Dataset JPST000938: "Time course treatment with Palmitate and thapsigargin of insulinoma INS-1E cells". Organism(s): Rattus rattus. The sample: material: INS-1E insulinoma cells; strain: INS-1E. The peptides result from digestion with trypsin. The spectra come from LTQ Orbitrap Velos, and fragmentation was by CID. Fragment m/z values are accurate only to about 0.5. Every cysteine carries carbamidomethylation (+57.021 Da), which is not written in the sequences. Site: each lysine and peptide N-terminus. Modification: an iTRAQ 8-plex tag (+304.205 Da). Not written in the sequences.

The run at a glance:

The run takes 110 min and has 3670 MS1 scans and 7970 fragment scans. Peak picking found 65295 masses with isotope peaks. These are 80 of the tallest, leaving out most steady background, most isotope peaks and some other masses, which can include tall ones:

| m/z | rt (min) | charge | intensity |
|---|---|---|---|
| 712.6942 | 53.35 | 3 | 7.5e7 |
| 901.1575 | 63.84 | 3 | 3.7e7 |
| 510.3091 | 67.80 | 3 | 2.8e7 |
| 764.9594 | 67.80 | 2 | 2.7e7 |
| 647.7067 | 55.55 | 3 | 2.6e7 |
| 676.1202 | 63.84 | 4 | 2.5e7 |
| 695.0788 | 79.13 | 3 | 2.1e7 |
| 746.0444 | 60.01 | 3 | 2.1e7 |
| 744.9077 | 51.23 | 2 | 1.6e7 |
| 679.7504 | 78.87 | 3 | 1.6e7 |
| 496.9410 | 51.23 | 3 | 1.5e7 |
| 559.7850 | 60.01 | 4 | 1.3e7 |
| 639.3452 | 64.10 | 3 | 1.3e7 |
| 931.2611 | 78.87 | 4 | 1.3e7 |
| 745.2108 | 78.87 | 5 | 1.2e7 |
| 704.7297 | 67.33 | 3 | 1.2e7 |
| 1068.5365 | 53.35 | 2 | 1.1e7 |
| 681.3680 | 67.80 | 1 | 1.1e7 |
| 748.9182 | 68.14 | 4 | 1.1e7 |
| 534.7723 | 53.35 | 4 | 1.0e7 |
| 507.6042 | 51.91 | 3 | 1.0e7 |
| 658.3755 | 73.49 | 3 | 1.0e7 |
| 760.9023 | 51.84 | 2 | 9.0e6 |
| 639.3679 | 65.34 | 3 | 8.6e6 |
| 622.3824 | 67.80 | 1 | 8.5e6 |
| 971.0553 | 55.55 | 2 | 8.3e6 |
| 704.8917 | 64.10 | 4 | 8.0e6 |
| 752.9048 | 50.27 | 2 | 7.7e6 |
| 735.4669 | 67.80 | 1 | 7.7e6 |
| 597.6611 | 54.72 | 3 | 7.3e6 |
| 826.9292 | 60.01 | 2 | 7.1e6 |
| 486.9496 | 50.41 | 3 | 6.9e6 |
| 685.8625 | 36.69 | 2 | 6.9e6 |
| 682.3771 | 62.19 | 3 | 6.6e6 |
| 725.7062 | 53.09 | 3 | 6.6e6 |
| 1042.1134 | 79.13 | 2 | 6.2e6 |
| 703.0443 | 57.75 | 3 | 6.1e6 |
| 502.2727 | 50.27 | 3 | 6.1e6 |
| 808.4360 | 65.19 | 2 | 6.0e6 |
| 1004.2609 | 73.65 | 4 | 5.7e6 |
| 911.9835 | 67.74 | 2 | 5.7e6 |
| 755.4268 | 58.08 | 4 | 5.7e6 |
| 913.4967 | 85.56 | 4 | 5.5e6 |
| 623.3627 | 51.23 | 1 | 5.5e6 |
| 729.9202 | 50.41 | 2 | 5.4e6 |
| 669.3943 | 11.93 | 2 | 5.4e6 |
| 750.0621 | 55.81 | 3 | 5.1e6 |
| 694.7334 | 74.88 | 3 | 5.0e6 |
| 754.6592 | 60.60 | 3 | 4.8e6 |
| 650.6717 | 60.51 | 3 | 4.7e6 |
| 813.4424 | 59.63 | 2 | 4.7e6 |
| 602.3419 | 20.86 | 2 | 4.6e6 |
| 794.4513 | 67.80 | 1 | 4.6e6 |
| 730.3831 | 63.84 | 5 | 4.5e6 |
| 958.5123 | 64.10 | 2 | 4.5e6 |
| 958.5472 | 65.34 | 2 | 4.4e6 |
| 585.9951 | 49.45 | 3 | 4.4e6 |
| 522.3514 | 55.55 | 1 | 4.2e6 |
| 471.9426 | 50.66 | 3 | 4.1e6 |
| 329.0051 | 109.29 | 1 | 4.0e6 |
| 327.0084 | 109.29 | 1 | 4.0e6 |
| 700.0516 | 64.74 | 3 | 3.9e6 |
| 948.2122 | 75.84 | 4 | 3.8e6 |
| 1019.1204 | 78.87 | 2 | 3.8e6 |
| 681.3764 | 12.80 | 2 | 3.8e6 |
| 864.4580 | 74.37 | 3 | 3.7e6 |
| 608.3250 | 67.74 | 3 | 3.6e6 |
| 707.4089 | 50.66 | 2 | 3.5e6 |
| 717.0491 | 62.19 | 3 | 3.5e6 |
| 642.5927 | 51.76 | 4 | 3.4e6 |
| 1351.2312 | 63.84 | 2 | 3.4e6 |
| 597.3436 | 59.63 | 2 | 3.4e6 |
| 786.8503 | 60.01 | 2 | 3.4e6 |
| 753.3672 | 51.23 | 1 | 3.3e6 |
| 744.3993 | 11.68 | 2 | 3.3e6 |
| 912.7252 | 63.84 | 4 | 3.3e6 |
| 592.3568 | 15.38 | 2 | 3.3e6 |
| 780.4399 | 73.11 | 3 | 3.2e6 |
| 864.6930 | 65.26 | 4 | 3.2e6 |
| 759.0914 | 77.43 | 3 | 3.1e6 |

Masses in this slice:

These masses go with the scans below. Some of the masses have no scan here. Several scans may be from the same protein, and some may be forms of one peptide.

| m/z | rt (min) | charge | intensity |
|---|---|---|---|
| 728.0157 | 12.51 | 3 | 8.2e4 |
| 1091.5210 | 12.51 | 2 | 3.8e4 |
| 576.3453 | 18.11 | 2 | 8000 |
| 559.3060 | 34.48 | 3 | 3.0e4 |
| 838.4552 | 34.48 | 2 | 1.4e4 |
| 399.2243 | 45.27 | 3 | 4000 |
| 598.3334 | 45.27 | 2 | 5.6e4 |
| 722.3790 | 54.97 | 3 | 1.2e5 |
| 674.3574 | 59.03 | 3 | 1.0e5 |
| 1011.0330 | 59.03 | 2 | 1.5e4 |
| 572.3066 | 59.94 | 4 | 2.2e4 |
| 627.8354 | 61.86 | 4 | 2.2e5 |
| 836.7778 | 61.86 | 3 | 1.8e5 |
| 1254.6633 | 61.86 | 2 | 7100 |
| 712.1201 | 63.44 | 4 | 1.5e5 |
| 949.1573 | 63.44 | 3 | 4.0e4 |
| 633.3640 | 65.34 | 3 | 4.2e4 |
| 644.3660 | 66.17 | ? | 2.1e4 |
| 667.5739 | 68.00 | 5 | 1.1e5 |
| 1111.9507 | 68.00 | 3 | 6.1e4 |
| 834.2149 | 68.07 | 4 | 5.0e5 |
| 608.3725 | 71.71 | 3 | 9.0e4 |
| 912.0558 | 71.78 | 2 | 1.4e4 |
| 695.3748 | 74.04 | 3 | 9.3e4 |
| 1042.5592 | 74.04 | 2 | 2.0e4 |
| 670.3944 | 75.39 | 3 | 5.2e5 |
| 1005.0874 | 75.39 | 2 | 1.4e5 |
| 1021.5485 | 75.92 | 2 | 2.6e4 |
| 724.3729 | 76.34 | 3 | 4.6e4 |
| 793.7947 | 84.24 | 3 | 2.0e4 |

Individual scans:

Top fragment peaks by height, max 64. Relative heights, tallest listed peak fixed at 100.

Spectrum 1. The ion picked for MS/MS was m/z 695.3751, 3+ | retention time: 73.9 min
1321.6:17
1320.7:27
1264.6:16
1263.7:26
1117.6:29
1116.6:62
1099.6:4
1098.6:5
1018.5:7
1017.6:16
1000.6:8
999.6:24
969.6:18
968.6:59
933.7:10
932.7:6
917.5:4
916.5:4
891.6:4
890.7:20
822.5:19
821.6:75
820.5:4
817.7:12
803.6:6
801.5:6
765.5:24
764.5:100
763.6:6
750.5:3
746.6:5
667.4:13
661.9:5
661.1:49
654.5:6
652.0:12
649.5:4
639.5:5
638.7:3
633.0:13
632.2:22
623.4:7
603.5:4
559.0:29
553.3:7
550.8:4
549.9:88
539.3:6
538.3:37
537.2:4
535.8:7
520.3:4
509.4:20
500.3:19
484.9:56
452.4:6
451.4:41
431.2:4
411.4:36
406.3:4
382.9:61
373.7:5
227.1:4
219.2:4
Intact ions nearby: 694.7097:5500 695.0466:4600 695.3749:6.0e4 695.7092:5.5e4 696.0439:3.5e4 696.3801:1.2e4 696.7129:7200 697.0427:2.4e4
Call: TFTFDTVFGPESK (very high, 99%)
Source protein: Kinesin-like protein (rCG_33740, A6HED4, Rattus norvegicus)
Interpreted peaks: y4 764.5 | b7-H2O 2+ 549.9 | y5 821.6 | b7 1116.6 | y4 2+ 382.9 | y6 968.6 | y6 2+ 484.9 | b9 2+ 661.1 | y1 451.4 | y2 538.3 | y5 2+ 411.4 | b7 2+ 559.0 | b7 iso1 1117.6 | b9 1320.7 | b8 1263.7 | y4 iso1 765.5 | b6-H2O 999.6 | b8 2+ 632.2 | b6 2+ 509.4 | b6-H2O 2+ 500.3 | y5 iso1 822.5 | y6 iso1 969.6 | b9 iso1 1321.6 | b6 1017.6 | b8 iso1 1264.6 | y3 667.4 | b12 2+ 817.7 | b9-H2O 2+ 652.0 | b6-H2O iso1 1000.6 | b6 iso1 1018.5 | b8-H2O 2+ 623.4 | b2 553.3 | b3 654.5 | b4 801.5 | y2 iso1 539.3 | y1 iso1 452.4 | y4-H2O 746.6 | b7-H2O 1098.6 | y3-H2O 649.5 | b5 916.5 | b1 406.3 | y2-H2O 520.3 | b7-H2O iso1 1099.6

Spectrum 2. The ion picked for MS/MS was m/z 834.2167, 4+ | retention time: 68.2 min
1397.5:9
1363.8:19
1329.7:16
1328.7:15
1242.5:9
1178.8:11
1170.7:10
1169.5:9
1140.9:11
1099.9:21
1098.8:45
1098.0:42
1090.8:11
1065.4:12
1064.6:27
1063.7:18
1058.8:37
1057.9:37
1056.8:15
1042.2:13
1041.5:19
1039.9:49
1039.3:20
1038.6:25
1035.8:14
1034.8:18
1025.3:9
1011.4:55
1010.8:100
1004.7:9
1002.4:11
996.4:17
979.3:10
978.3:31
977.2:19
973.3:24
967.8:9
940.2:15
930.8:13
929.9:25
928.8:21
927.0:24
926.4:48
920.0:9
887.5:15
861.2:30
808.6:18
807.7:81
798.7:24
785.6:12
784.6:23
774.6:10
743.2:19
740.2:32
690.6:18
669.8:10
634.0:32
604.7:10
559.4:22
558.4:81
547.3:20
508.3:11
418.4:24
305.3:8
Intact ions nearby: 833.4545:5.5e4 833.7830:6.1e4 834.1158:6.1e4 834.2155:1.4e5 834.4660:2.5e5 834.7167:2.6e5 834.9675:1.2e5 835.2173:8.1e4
Call: LETGKEIVIEERPSQELTDLNGVR (very high, 99%)
Source protein: Methylthioribose-1-phosphate isomerase (Mri1, Q5HZE4, Rattus norvegicus)
Interpreted peaks: y5 558.4 | y14 2+ 807.7 | b19 3+ 926.4 | y19 2+ 1098.8 | b8 2+ 740.2 | b6 2+ 634.0 | y17 2+ 978.3 | b10 2+ 861.2 | y22 3+ 929.9 | b1 418.4 | y5 iso1 559.4 | y16 2+ 928.8 | b2 547.3 | y13 2+ 743.2 | y18 2+ 1034.8 | b7 2+ 690.6 | y8 887.5 | y12 1328.7 | y7 774.6

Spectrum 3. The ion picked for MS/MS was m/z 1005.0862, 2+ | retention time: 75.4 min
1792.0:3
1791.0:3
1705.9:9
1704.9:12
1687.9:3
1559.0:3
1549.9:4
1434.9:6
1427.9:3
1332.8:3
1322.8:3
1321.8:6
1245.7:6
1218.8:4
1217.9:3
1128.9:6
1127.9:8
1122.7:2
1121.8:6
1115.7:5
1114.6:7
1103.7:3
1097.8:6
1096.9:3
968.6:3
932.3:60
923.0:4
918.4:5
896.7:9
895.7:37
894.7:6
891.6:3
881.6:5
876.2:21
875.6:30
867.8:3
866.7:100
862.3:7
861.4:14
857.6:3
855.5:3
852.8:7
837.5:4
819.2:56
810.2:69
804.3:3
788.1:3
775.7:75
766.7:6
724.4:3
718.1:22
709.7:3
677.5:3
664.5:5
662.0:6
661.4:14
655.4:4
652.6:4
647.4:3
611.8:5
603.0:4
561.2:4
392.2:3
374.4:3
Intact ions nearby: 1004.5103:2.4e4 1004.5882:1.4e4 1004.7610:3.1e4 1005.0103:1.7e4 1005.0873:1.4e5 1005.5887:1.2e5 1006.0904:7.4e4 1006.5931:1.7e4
Call: SAKPETVIDSLLQ (very high, 99%)
Source protein: Kinesin-like protein (rCG_33740, A6HED4, Rattus norvegicus)
Interpreted peaks: b11-H2O 2+ 866.7 | b9 2+ 775.7 | b12 2+ 932.3 | b10 2+ 819.2 | b3 895.7 | b11 2+ 875.6 | b8 2+ 718.1 | b7 2+ 661.4 | b3 iso1 896.7 | y10 1114.6 | b8 1434.9 | b5 1121.8 | b7 1321.8 | y10 iso1 1115.7 | b9 1549.9 | b7 iso1 1322.8 | b1 392.2 | b5-H2O 1103.7 | b5 iso1 1122.7

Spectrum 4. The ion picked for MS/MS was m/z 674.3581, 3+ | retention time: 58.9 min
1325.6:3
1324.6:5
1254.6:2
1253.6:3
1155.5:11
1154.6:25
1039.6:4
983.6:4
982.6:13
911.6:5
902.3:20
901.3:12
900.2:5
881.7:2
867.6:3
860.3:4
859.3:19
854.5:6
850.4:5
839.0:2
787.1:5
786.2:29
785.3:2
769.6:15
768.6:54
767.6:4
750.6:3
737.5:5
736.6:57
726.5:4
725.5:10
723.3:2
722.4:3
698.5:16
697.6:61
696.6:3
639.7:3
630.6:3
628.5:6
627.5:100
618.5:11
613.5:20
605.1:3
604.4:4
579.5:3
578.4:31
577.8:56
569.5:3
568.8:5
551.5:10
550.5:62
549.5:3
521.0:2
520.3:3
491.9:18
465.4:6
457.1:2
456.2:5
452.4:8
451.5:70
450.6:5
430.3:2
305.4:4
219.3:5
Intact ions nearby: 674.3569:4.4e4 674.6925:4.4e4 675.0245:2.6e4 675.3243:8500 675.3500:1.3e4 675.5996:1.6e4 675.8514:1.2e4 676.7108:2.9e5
Call: CLM[+15.9949]EGAGDVAFVK (very high, 99%)
Source protein: Serotransferrin (TF, Q29443, Bos taurus), a common contaminant
Interpreted peaks: b9 2+ 627.5 | y1 451.5 | y2 550.5 | y3 697.6 | b11 2+ 736.6 | b8 2+ 577.8 | y4 768.6 | b2 578.4 | b12 2+ 786.2 | b8 1154.6 | y6 2+ or b6 2+ 491.9 | y3 iso1 698.5 | y4 iso1 769.6 | b6 982.6 | b9-H2O 2+ 618.5 | b8 iso1 1155.5 | y2 iso1 551.5 | b3 725.5 | y1 iso1 452.4 | b1 465.4 | b4 854.5 | b8-H2O 2+ 568.8 | b5 911.6 | b10 1324.6 | b3 iso1 726.5 | b6 iso1 983.6 | b9 1253.6 | y5 867.6 | y11 2+ 722.4 | b10 iso1 1325.6 | y4-H2O 750.6 | b2 iso1 579.5 | b9 iso1 1254.6

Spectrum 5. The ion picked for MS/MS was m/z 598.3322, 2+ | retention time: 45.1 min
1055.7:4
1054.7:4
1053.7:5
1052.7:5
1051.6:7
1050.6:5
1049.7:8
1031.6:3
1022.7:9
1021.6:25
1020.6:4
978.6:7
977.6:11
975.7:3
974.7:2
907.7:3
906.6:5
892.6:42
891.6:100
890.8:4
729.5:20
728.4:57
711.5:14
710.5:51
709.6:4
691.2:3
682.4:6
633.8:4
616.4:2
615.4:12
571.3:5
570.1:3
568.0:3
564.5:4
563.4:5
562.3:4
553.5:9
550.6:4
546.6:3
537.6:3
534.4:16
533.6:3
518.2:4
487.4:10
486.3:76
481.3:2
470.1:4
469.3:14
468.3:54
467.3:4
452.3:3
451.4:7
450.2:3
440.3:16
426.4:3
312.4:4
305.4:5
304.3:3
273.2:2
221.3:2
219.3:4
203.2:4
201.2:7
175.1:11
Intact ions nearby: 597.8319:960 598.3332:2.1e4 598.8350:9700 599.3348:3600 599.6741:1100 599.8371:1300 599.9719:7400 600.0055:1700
Call: YLEPVDR (very high, 98%)
Source protein: Eukaryotic elongation factor 2 kinase (Eef2k, P70531, Rattus norvegicus)
Interpreted peaks: y4 486.3 | y6 728.4 | b1 468.3 | b3 710.5 | b6 1021.6 | y6 iso1 729.5 | a1 440.3 | b3 iso1 711.5 | y5 615.4 | y1 175.1 | y4 iso1 487.4 | b6 iso1 1022.7 | a2 553.5 | a3 682.4 | b2-H2O 563.4 | b5 906.6 | b5 iso1 907.7 | y5 iso1 616.4 | y2-NH3 273.2

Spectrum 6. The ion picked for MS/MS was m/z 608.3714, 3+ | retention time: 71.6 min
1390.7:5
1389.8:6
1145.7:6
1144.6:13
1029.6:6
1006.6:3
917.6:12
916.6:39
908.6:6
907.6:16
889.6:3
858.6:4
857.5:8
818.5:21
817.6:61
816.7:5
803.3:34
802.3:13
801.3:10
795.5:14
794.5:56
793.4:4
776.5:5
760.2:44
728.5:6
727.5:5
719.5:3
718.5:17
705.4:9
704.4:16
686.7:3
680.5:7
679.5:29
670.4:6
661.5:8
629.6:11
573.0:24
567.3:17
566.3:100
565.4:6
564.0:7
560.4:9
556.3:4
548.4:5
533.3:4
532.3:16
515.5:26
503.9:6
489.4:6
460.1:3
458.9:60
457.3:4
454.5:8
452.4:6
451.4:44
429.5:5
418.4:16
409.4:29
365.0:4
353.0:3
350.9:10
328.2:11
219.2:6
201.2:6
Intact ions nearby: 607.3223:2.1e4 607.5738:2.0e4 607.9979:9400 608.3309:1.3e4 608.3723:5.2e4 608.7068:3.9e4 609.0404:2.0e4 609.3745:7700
Call: IAATGVVLDLDK (very high, 99%)
Source protein: BMS1 ribosome biogenesis factor (Bms1, A0A096MJ94, Rattus norvegicus)
Interpreted peaks: y2 566.3 | b6 817.6 | b7 2+ 458.9 | y4 794.5 | y1 451.4 | b7 916.6 | b6 2+ 409.4 | y3 679.5 | b8 2+ 515.5 | b9 2+ or y8-H2O 2+ 573.0 | b6 iso1 818.5 | y2 iso1 567.3 | b5 718.5 | y5 907.6 | b1 418.4 | y4 iso1 795.5 | b9 1144.6 | b7 iso1 917.6 | b10 2+ 629.6 | b3 560.4 | y5 2+ 454.5 | b4 661.5 | b9-H2O 2+ 564.0 | y3 iso1 680.5 | y6 2+ 503.9 | b2 489.4 | y5 iso1 908.6 | b8 1029.6 | y1 iso1 452.4 | y4-H2O 776.5 | y2-H2O 548.4 | b5 iso1 719.5 | y6 1006.6 | y5-H2O 889.6

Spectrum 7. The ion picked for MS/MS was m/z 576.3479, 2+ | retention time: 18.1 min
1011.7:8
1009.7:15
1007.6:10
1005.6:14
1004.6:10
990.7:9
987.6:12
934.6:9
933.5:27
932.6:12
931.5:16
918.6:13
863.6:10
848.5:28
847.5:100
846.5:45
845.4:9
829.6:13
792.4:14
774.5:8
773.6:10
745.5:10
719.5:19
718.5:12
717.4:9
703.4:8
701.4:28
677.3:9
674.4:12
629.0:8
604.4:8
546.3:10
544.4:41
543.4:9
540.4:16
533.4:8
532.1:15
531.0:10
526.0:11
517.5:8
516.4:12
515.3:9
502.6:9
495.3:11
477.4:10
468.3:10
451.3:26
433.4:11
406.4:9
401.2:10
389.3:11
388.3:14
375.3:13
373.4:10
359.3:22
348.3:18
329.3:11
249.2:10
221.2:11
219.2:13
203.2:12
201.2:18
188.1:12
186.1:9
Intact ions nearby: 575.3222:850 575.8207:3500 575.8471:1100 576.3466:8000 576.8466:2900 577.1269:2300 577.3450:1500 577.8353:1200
Call: no reliable match

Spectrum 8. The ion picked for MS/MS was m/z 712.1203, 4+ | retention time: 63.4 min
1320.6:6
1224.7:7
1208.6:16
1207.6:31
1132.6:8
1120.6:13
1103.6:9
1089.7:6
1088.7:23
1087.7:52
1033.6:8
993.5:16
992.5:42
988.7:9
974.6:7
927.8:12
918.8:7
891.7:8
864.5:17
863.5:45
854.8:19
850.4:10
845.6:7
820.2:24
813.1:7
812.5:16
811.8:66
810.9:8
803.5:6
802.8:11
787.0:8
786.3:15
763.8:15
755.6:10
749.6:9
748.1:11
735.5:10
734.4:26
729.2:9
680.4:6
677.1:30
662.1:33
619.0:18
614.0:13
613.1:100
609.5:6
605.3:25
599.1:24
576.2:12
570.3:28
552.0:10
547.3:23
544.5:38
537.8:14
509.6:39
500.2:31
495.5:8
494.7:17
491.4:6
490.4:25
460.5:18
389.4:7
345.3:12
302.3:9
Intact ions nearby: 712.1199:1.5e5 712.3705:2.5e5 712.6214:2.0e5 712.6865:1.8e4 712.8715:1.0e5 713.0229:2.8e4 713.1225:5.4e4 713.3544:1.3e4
Call: LRDEAVVHPGFLSQEEEDTLTR (very high, 99%)
Source protein: Alpha-ketoglutarate-dependent dioxygenase alkB homolog 7, mitochondrial (Alkbh7, M0R7T2, Rattus norvegicus)
Interpreted peaks: b8 2+ 613.1 | y14 2+ 811.8 | b7 1087.7 | y7 or b13 2+ 863.5 | y8 992.5 | b11 3+ 509.6 | b7 2+ 544.5 | y10 1207.6 | y18 3+ 677.1 | y6 734.4 | y5 605.3 | y4 490.4 | b12 2+ 820.2 | b12 3+ 547.3 | b7 iso1 1088.7 | b14 3+ 619.0 | y8 iso1 993.5 | y10 iso1 1208.6 | b11 2+ 763.8 | b18 3+ 786.3 | y9 1120.6 | b3 2+ 345.3 | b13 3+ 576.2 | b14 2+ 927.8 | b17 3+ 748.1 | y6 iso1 735.5 | y9-NH3 1103.6 | b6 988.7 | y8-H2O 974.6 | y3 389.4 | y7-H2O 845.6 | b8 1224.7 | y11 1320.6 | y4 iso1 491.4

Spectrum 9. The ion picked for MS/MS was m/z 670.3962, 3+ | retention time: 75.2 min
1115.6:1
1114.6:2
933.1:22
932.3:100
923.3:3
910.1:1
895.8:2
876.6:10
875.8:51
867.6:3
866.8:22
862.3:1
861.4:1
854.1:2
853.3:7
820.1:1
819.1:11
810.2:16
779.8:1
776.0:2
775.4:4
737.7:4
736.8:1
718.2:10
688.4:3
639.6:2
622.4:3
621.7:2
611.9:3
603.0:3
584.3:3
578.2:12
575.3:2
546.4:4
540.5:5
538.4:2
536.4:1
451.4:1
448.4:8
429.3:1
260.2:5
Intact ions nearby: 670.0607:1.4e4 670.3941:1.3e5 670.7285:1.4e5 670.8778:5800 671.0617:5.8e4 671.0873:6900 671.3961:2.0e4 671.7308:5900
The same neutral mass as scan 3, in a different charge state and at about the same time. Recurring here: that scan's b8 2+, b9 2+, b10 2+, b11 2+, b12 2+ and y10.
Call: SAKPETVIDSLLQ (very high, 99%)
Source protein: Kinesin-like protein (rCG_33740, A6HED4, Rattus norvegicus)
Interpreted peaks: b12 2+ 932.3 | b11 2+ 875.8 | b11-H2O 2+ 866.8 | b10 2+ 819.1 | b8 2+ 718.2 | b3 2+ 448.4 | y2 260.2 | b9 2+ 775.4 | b12-H2O 2+ 923.3 | y6 688.4 | b6-H2O 2+ 603.0 | b6 2+ 611.9 | y5 575.3 | y10 1114.6 | y10 iso1 1115.6

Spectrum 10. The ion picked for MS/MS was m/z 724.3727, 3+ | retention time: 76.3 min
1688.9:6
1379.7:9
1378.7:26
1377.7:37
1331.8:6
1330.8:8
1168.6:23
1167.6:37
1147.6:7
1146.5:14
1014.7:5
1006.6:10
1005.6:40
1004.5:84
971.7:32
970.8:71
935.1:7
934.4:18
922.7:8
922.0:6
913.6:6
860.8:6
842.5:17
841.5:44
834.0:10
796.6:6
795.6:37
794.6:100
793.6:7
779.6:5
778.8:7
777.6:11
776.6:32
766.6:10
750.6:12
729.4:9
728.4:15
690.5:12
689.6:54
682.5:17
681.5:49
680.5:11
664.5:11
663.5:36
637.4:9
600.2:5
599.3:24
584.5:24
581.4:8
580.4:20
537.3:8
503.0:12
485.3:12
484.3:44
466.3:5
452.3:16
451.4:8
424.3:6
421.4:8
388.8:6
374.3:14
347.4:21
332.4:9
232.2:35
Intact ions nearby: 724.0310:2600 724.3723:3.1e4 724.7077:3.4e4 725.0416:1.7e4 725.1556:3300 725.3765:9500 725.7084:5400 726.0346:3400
Call: FQTIPLYYIEDHN[+0.9840]GR (very high, 99%)
Source protein: BMS1 ribosome biogenesis factor (Bms1, A0A096MJ94, Rattus norvegicus)
Interpreted peaks: b4 794.6 | y8 1004.5 | b13 2+ 970.8 | y11 2+ 689.6 | b3 681.5 | y7 841.5 | y4 484.3 | y8 iso1 1005.6 | b4 iso1 795.6 | y11 1377.7 | y9 or b7 1167.6 | b3-H2O 663.5 | y2 232.2 | b4-H2O 776.6 | y11 iso1 1378.7 | y5 599.3 | y9 2+ or b7 2+ 584.5 | y3 347.4 | b2 580.4 | b3 iso1 682.5 | y7 iso1 842.5 | b1 452.3 | y6 728.4 | y8 2+ 503.0 | y4 iso1 485.3 | b4-H2O iso1 777.6 | y11-H2O 2+ 680.5 | a4 766.6 | y6 iso1 729.4 | b8 1330.8 | b2 iso1 581.4 | y7 2+ 421.4 | y14 2+ 860.8 | b8 iso1 1331.8 | a1 424.3 | y4-H2O 466.3 | y5 iso1 600.2

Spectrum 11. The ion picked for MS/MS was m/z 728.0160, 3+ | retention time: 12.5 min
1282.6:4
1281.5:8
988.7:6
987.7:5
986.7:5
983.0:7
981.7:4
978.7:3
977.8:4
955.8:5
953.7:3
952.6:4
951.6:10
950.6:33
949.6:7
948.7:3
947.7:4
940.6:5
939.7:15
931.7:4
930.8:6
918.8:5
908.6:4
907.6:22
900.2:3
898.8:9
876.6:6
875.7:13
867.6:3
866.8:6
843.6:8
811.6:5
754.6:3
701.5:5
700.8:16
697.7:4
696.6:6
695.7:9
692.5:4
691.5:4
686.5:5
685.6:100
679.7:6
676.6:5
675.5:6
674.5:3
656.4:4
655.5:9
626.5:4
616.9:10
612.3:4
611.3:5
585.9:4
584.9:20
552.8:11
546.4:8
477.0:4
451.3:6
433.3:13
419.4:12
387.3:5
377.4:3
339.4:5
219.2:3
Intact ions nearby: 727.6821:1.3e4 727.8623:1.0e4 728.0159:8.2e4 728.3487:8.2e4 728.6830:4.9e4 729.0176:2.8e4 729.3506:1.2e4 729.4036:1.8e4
Call: QIECDSEDM[+15.9949]KM[+15.9949]R (very high, 99%)
Source protein: THO complex subunit 1 (Thoc1, A0ABK0LAE4, Rattus norvegicus)
Interpreted peaks: b5 950.6 | y11 2+ 875.7 | b1 433.3 | b5 iso1 951.6 | y7 2+ 616.9 | b8 1281.5 | b2 546.4 | b3 675.5 | y4 2+ 451.3 | b8 iso1 1282.6 | y8 2+ 674.5

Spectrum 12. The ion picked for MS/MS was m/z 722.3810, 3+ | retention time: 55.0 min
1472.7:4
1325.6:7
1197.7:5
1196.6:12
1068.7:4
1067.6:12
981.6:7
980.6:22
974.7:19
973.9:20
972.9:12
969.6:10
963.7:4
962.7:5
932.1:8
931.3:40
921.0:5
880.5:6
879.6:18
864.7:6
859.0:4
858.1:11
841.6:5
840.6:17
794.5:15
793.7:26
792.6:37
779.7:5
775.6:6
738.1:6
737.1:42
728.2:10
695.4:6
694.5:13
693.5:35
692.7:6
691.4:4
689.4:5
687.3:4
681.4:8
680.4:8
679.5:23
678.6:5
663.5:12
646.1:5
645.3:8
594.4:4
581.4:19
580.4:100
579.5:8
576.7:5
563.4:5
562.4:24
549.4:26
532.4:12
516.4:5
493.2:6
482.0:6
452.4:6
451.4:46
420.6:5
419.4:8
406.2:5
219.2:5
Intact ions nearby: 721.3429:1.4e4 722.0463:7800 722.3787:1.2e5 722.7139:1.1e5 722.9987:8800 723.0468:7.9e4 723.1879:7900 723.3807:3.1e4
Call: NLM[+15.9949]LSTSEEM[+15.9949]IEK (very high, 99%)
Source protein: APOBEC1 complementation factor (A1cf, Q923K9, Rattus norvegicus)
Interpreted peaks: y2 580.4 | y1 451.4 | b10 2+ 737.1 | b4 792.6 | y3 693.5 | y2-H2O 562.4 | b3 679.5 | b6 980.6 | y2 iso1 581.4 | b5 879.6 | y4 840.6 | y3 iso1 694.5 | b9 2+ 663.5 | b2 532.4 | b8 1196.6 | b7 1067.6 | b12 2+ 858.1 | b10-H2O 2+ 728.2 | y5 969.6 | b3 iso1 680.4 | b1 419.4 | b6 iso1 981.6 | b9 1325.6 | y1 iso1 452.4 | b6-H2O 2+ 482.0 | b4-NH3 775.6 | b5 iso1 880.5 | y4 iso1 841.6 | b6-H2O 962.7 | y9-H2O 2+ 678.6 | b8 iso1 1197.7 | b7 iso1 1068.7 | b10 1472.7

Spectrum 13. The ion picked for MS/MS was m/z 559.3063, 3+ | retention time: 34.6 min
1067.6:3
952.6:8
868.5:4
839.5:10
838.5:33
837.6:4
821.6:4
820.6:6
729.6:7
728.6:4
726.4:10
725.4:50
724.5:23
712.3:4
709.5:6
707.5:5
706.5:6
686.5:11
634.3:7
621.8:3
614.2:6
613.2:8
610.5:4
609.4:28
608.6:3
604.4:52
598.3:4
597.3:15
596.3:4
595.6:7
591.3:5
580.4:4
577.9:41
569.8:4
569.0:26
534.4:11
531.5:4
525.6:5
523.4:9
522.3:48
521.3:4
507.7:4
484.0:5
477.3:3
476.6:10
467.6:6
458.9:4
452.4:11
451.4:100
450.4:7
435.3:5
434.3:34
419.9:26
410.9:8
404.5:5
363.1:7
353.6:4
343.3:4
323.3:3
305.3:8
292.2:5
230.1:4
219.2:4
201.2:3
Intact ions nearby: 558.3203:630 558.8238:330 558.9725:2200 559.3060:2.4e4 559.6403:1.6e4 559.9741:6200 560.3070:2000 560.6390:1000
Call: EYQLNDSAK (very high, 99%)
Source protein: Guanine nucleotide-binding protein G(o) subunit alpha (Gnao1, P59215, Rattus norvegicus)
Interpreted peaks: y1 451.4 | b8-H2O 2+ 604.4 | b3 725.4 | y2 522.3 | b7 2+ 577.9 | b1 434.3 | y5 or b4 838.5 | y3 609.4 | b7-H2O 2+ 569.0 | y5 2+ or b4 2+ 419.9 | y4 724.5 | b2 597.3 | b6 2+ 534.4 | y1 iso1 452.4 | b3 iso1 726.4 | y6 2+ or b5 2+ 476.6 | y2 iso1 523.4 | y3 2+ 305.3 | b5 952.6 | y4-H2O 706.5 | b1 iso1 435.3 | y3 iso1 610.5 | b2 iso1 598.3 | b6 1067.6

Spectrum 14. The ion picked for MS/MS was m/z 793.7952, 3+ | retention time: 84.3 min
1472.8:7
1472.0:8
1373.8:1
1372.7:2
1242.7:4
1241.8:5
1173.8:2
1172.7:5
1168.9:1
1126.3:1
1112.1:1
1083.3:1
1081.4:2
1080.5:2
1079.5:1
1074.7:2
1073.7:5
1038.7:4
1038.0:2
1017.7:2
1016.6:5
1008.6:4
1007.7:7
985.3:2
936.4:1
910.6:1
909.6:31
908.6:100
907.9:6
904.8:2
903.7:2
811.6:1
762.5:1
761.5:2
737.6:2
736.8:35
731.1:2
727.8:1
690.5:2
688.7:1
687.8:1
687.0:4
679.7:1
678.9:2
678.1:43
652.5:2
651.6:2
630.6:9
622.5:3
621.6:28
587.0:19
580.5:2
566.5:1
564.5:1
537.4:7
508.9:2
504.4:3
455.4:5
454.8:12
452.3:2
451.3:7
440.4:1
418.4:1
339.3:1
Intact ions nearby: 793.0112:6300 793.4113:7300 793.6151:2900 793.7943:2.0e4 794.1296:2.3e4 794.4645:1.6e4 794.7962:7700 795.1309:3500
Call: QLEDLLGVSLVPCSLK (very high, 99%)
Source protein: Centromere protein R (Itgb3bp, Q5U1Z7, Rattus norvegicus)
Interpreted peaks: y5 908.6 | b10-H2O 2+ 678.1 | b11 2+ 736.8 | y5 iso1 909.6 | b9-H2O 2+ 621.6 | b8 2+ 587.0 | y5 2+ 454.8 | b9 2+ 630.6 | b11 1472.0 | y1 451.3 | y6 1007.7 | b11 iso1 1472.8 | b7 2+ 537.4 | b7 1073.7 | b9-H2O 1241.8 | b6 1016.6 | b8 1172.7 | b10 2+ 687.0 | y6 iso1 1008.6 | y6 2+ 504.4 | b5 903.7 | b7 iso1 1074.7 | y3 651.6 | b6 2+ 508.9 | y1 iso1 452.3 | b8 iso1 1173.8 | b5 iso1 904.8 | b6 iso1 1017.7

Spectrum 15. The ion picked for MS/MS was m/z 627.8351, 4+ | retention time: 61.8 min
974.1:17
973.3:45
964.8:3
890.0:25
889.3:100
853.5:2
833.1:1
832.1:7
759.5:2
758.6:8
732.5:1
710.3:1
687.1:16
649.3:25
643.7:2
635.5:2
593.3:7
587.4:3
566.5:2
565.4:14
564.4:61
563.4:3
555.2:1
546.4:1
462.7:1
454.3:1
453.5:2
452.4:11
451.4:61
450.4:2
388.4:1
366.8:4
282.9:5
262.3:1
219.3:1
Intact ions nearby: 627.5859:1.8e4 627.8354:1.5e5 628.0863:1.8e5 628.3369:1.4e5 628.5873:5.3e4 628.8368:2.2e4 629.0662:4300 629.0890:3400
Call: EM[+15.9949]ETLEDHPIFNPAIK (very high, 99%)
Source protein: ATP-dependent RNA helicase DHX29 (Dhx29, D3ZHW0, Rattus norvegicus)
Interpreted peaks: b12 2+ 889.3 | y2 564.4 | y1 451.4 | b14 2+ 973.3 | y2 iso1 565.4 | y1 iso1 452.4 | b10 2+ 758.6 | b11 2+ 832.1 | y2 2+ 282.9 | y4 2+ 366.8 | b2-H2O 563.4

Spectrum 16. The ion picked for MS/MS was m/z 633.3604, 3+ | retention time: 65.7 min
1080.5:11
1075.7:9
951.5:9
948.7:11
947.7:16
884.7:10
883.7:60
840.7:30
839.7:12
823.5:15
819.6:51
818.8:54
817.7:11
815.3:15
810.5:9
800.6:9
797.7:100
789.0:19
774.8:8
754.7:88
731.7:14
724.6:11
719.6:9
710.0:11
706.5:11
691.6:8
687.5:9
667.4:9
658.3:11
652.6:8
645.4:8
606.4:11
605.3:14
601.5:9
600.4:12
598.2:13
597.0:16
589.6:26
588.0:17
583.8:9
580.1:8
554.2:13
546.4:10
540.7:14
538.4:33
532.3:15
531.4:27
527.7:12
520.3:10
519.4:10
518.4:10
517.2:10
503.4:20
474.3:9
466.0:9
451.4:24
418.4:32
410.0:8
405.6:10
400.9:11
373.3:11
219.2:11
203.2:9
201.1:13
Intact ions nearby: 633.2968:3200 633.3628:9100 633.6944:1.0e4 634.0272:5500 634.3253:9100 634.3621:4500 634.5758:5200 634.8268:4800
Call: TNWISRDAAQK (very low, 35%)
Source protein: Ephrin type-A receptor 6 (Epha6, P54758, Rattus norvegicus), if the peptide is right
Interpreted peaks: b4 819.6 | y5 2+ 418.4 | b7 2+ 589.6 | y1 451.4 | b2-NH3 503.4 | y8 2+ 597.0 | y7 2+ 540.7 | b3 706.5 | b10 2+ 724.6

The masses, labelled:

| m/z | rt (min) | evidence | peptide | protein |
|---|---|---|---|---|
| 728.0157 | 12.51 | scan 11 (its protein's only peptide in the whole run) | QIECDSEDM[+15.9949]KM[+15.9949]R | Thoc1 (rests on one peptide) |
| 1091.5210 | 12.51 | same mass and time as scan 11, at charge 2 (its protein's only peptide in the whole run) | QIECDSEDM[+15.9949]KM[+15.9949]R | Thoc1 (rests on one peptide) |
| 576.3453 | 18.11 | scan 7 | unknown | - |
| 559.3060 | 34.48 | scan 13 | EYQLNDSAK | Gnao1 |
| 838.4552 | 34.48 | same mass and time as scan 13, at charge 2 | EYQLNDSAK | Gnao1 |
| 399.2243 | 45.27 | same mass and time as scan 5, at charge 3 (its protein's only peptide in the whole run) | YLEPVDR | Eef2k (rests on one peptide) |
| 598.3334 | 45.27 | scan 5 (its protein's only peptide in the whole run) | YLEPVDR | Eef2k (rests on one peptide) |
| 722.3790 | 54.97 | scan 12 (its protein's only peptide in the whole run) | NLM[+15.9949]LSTSEEM[+15.9949]IEK | A1cf (rests on one peptide) |
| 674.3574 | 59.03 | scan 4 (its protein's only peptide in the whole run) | CLM[+15.9949]EGAGDVAFVK | TF of Bos taurus, a contaminant (rests on one peptide) |
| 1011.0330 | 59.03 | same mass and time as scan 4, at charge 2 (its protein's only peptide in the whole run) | CLM[+15.9949]EGAGDVAFVK | TF of Bos taurus, a contaminant (rests on one peptide) |
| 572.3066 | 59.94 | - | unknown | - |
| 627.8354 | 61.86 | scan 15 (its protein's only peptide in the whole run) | EM[+15.9949]ETLEDHPIFNPAIK | Dhx29 (rests on one peptide) |
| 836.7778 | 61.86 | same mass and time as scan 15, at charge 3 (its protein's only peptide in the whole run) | EM[+15.9949]ETLEDHPIFNPAIK | Dhx29 (rests on one peptide) |
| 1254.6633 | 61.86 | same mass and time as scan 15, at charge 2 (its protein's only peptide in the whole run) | EM[+15.9949]ETLEDHPIFNPAIK | Dhx29 (rests on one peptide) |
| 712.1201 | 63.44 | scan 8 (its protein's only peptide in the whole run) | LRDEAVVHPGFLSQEEEDTLTR | Alkbh7 (rests on one peptide) |
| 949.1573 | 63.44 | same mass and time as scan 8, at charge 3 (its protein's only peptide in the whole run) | LRDEAVVHPGFLSQEEEDTLTR | Alkbh7 (rests on one peptide) |
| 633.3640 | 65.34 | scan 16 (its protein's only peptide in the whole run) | TNWISRDAAQK (only a guess) | Epha6, if the peptide is right (rests on one peptide) |
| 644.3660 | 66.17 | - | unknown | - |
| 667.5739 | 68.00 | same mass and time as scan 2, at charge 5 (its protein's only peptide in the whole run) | LETGKEIVIEERPSQELTDLNGVR | Mri1 (rests on one peptide) |
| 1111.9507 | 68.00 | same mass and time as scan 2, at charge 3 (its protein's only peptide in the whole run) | LETGKEIVIEERPSQELTDLNGVR | Mri1 (rests on one peptide) |
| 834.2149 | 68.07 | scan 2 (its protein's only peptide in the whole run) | LETGKEIVIEERPSQELTDLNGVR | Mri1 (rests on one peptide) |
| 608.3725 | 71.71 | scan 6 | IAATGVVLDLDK | Bms1 |
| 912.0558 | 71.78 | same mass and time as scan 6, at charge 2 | IAATGVVLDLDK | Bms1 |
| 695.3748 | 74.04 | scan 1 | TFTFDTVFGPESK | Kinesin-like protein (A6HED4) |
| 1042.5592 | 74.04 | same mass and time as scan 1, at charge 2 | TFTFDTVFGPESK | Kinesin-like protein (A6HED4) |
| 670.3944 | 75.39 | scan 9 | SAKPETVIDSLLQ | Kinesin-like protein (A6HED4) |
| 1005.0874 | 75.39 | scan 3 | SAKPETVIDSLLQ | Kinesin-like protein (A6HED4) |
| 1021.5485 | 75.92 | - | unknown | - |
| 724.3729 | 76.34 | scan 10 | FQTIPLYYIEDHN[+0.9840]GR | Bms1 |
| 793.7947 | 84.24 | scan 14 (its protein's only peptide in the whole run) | QLEDLLGVSLVPCSLK | Itgb3bp (rests on one peptide) |

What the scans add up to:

- Scans 1, 3 and 9: 2 peptides of Kinesin-like protein (rCG_33740, A6HED4, Rattus norvegicus). These scans cover residues 30-42 and 657-669 of its 669 residues.
- Scans 6 and 10: 2 peptides of BMS1 ribosome biogenesis factor (Bms1, A0A096MJ94, Rattus norvegicus). These scans cover residues 953-967 and 1010-1021 of its 1282 residues.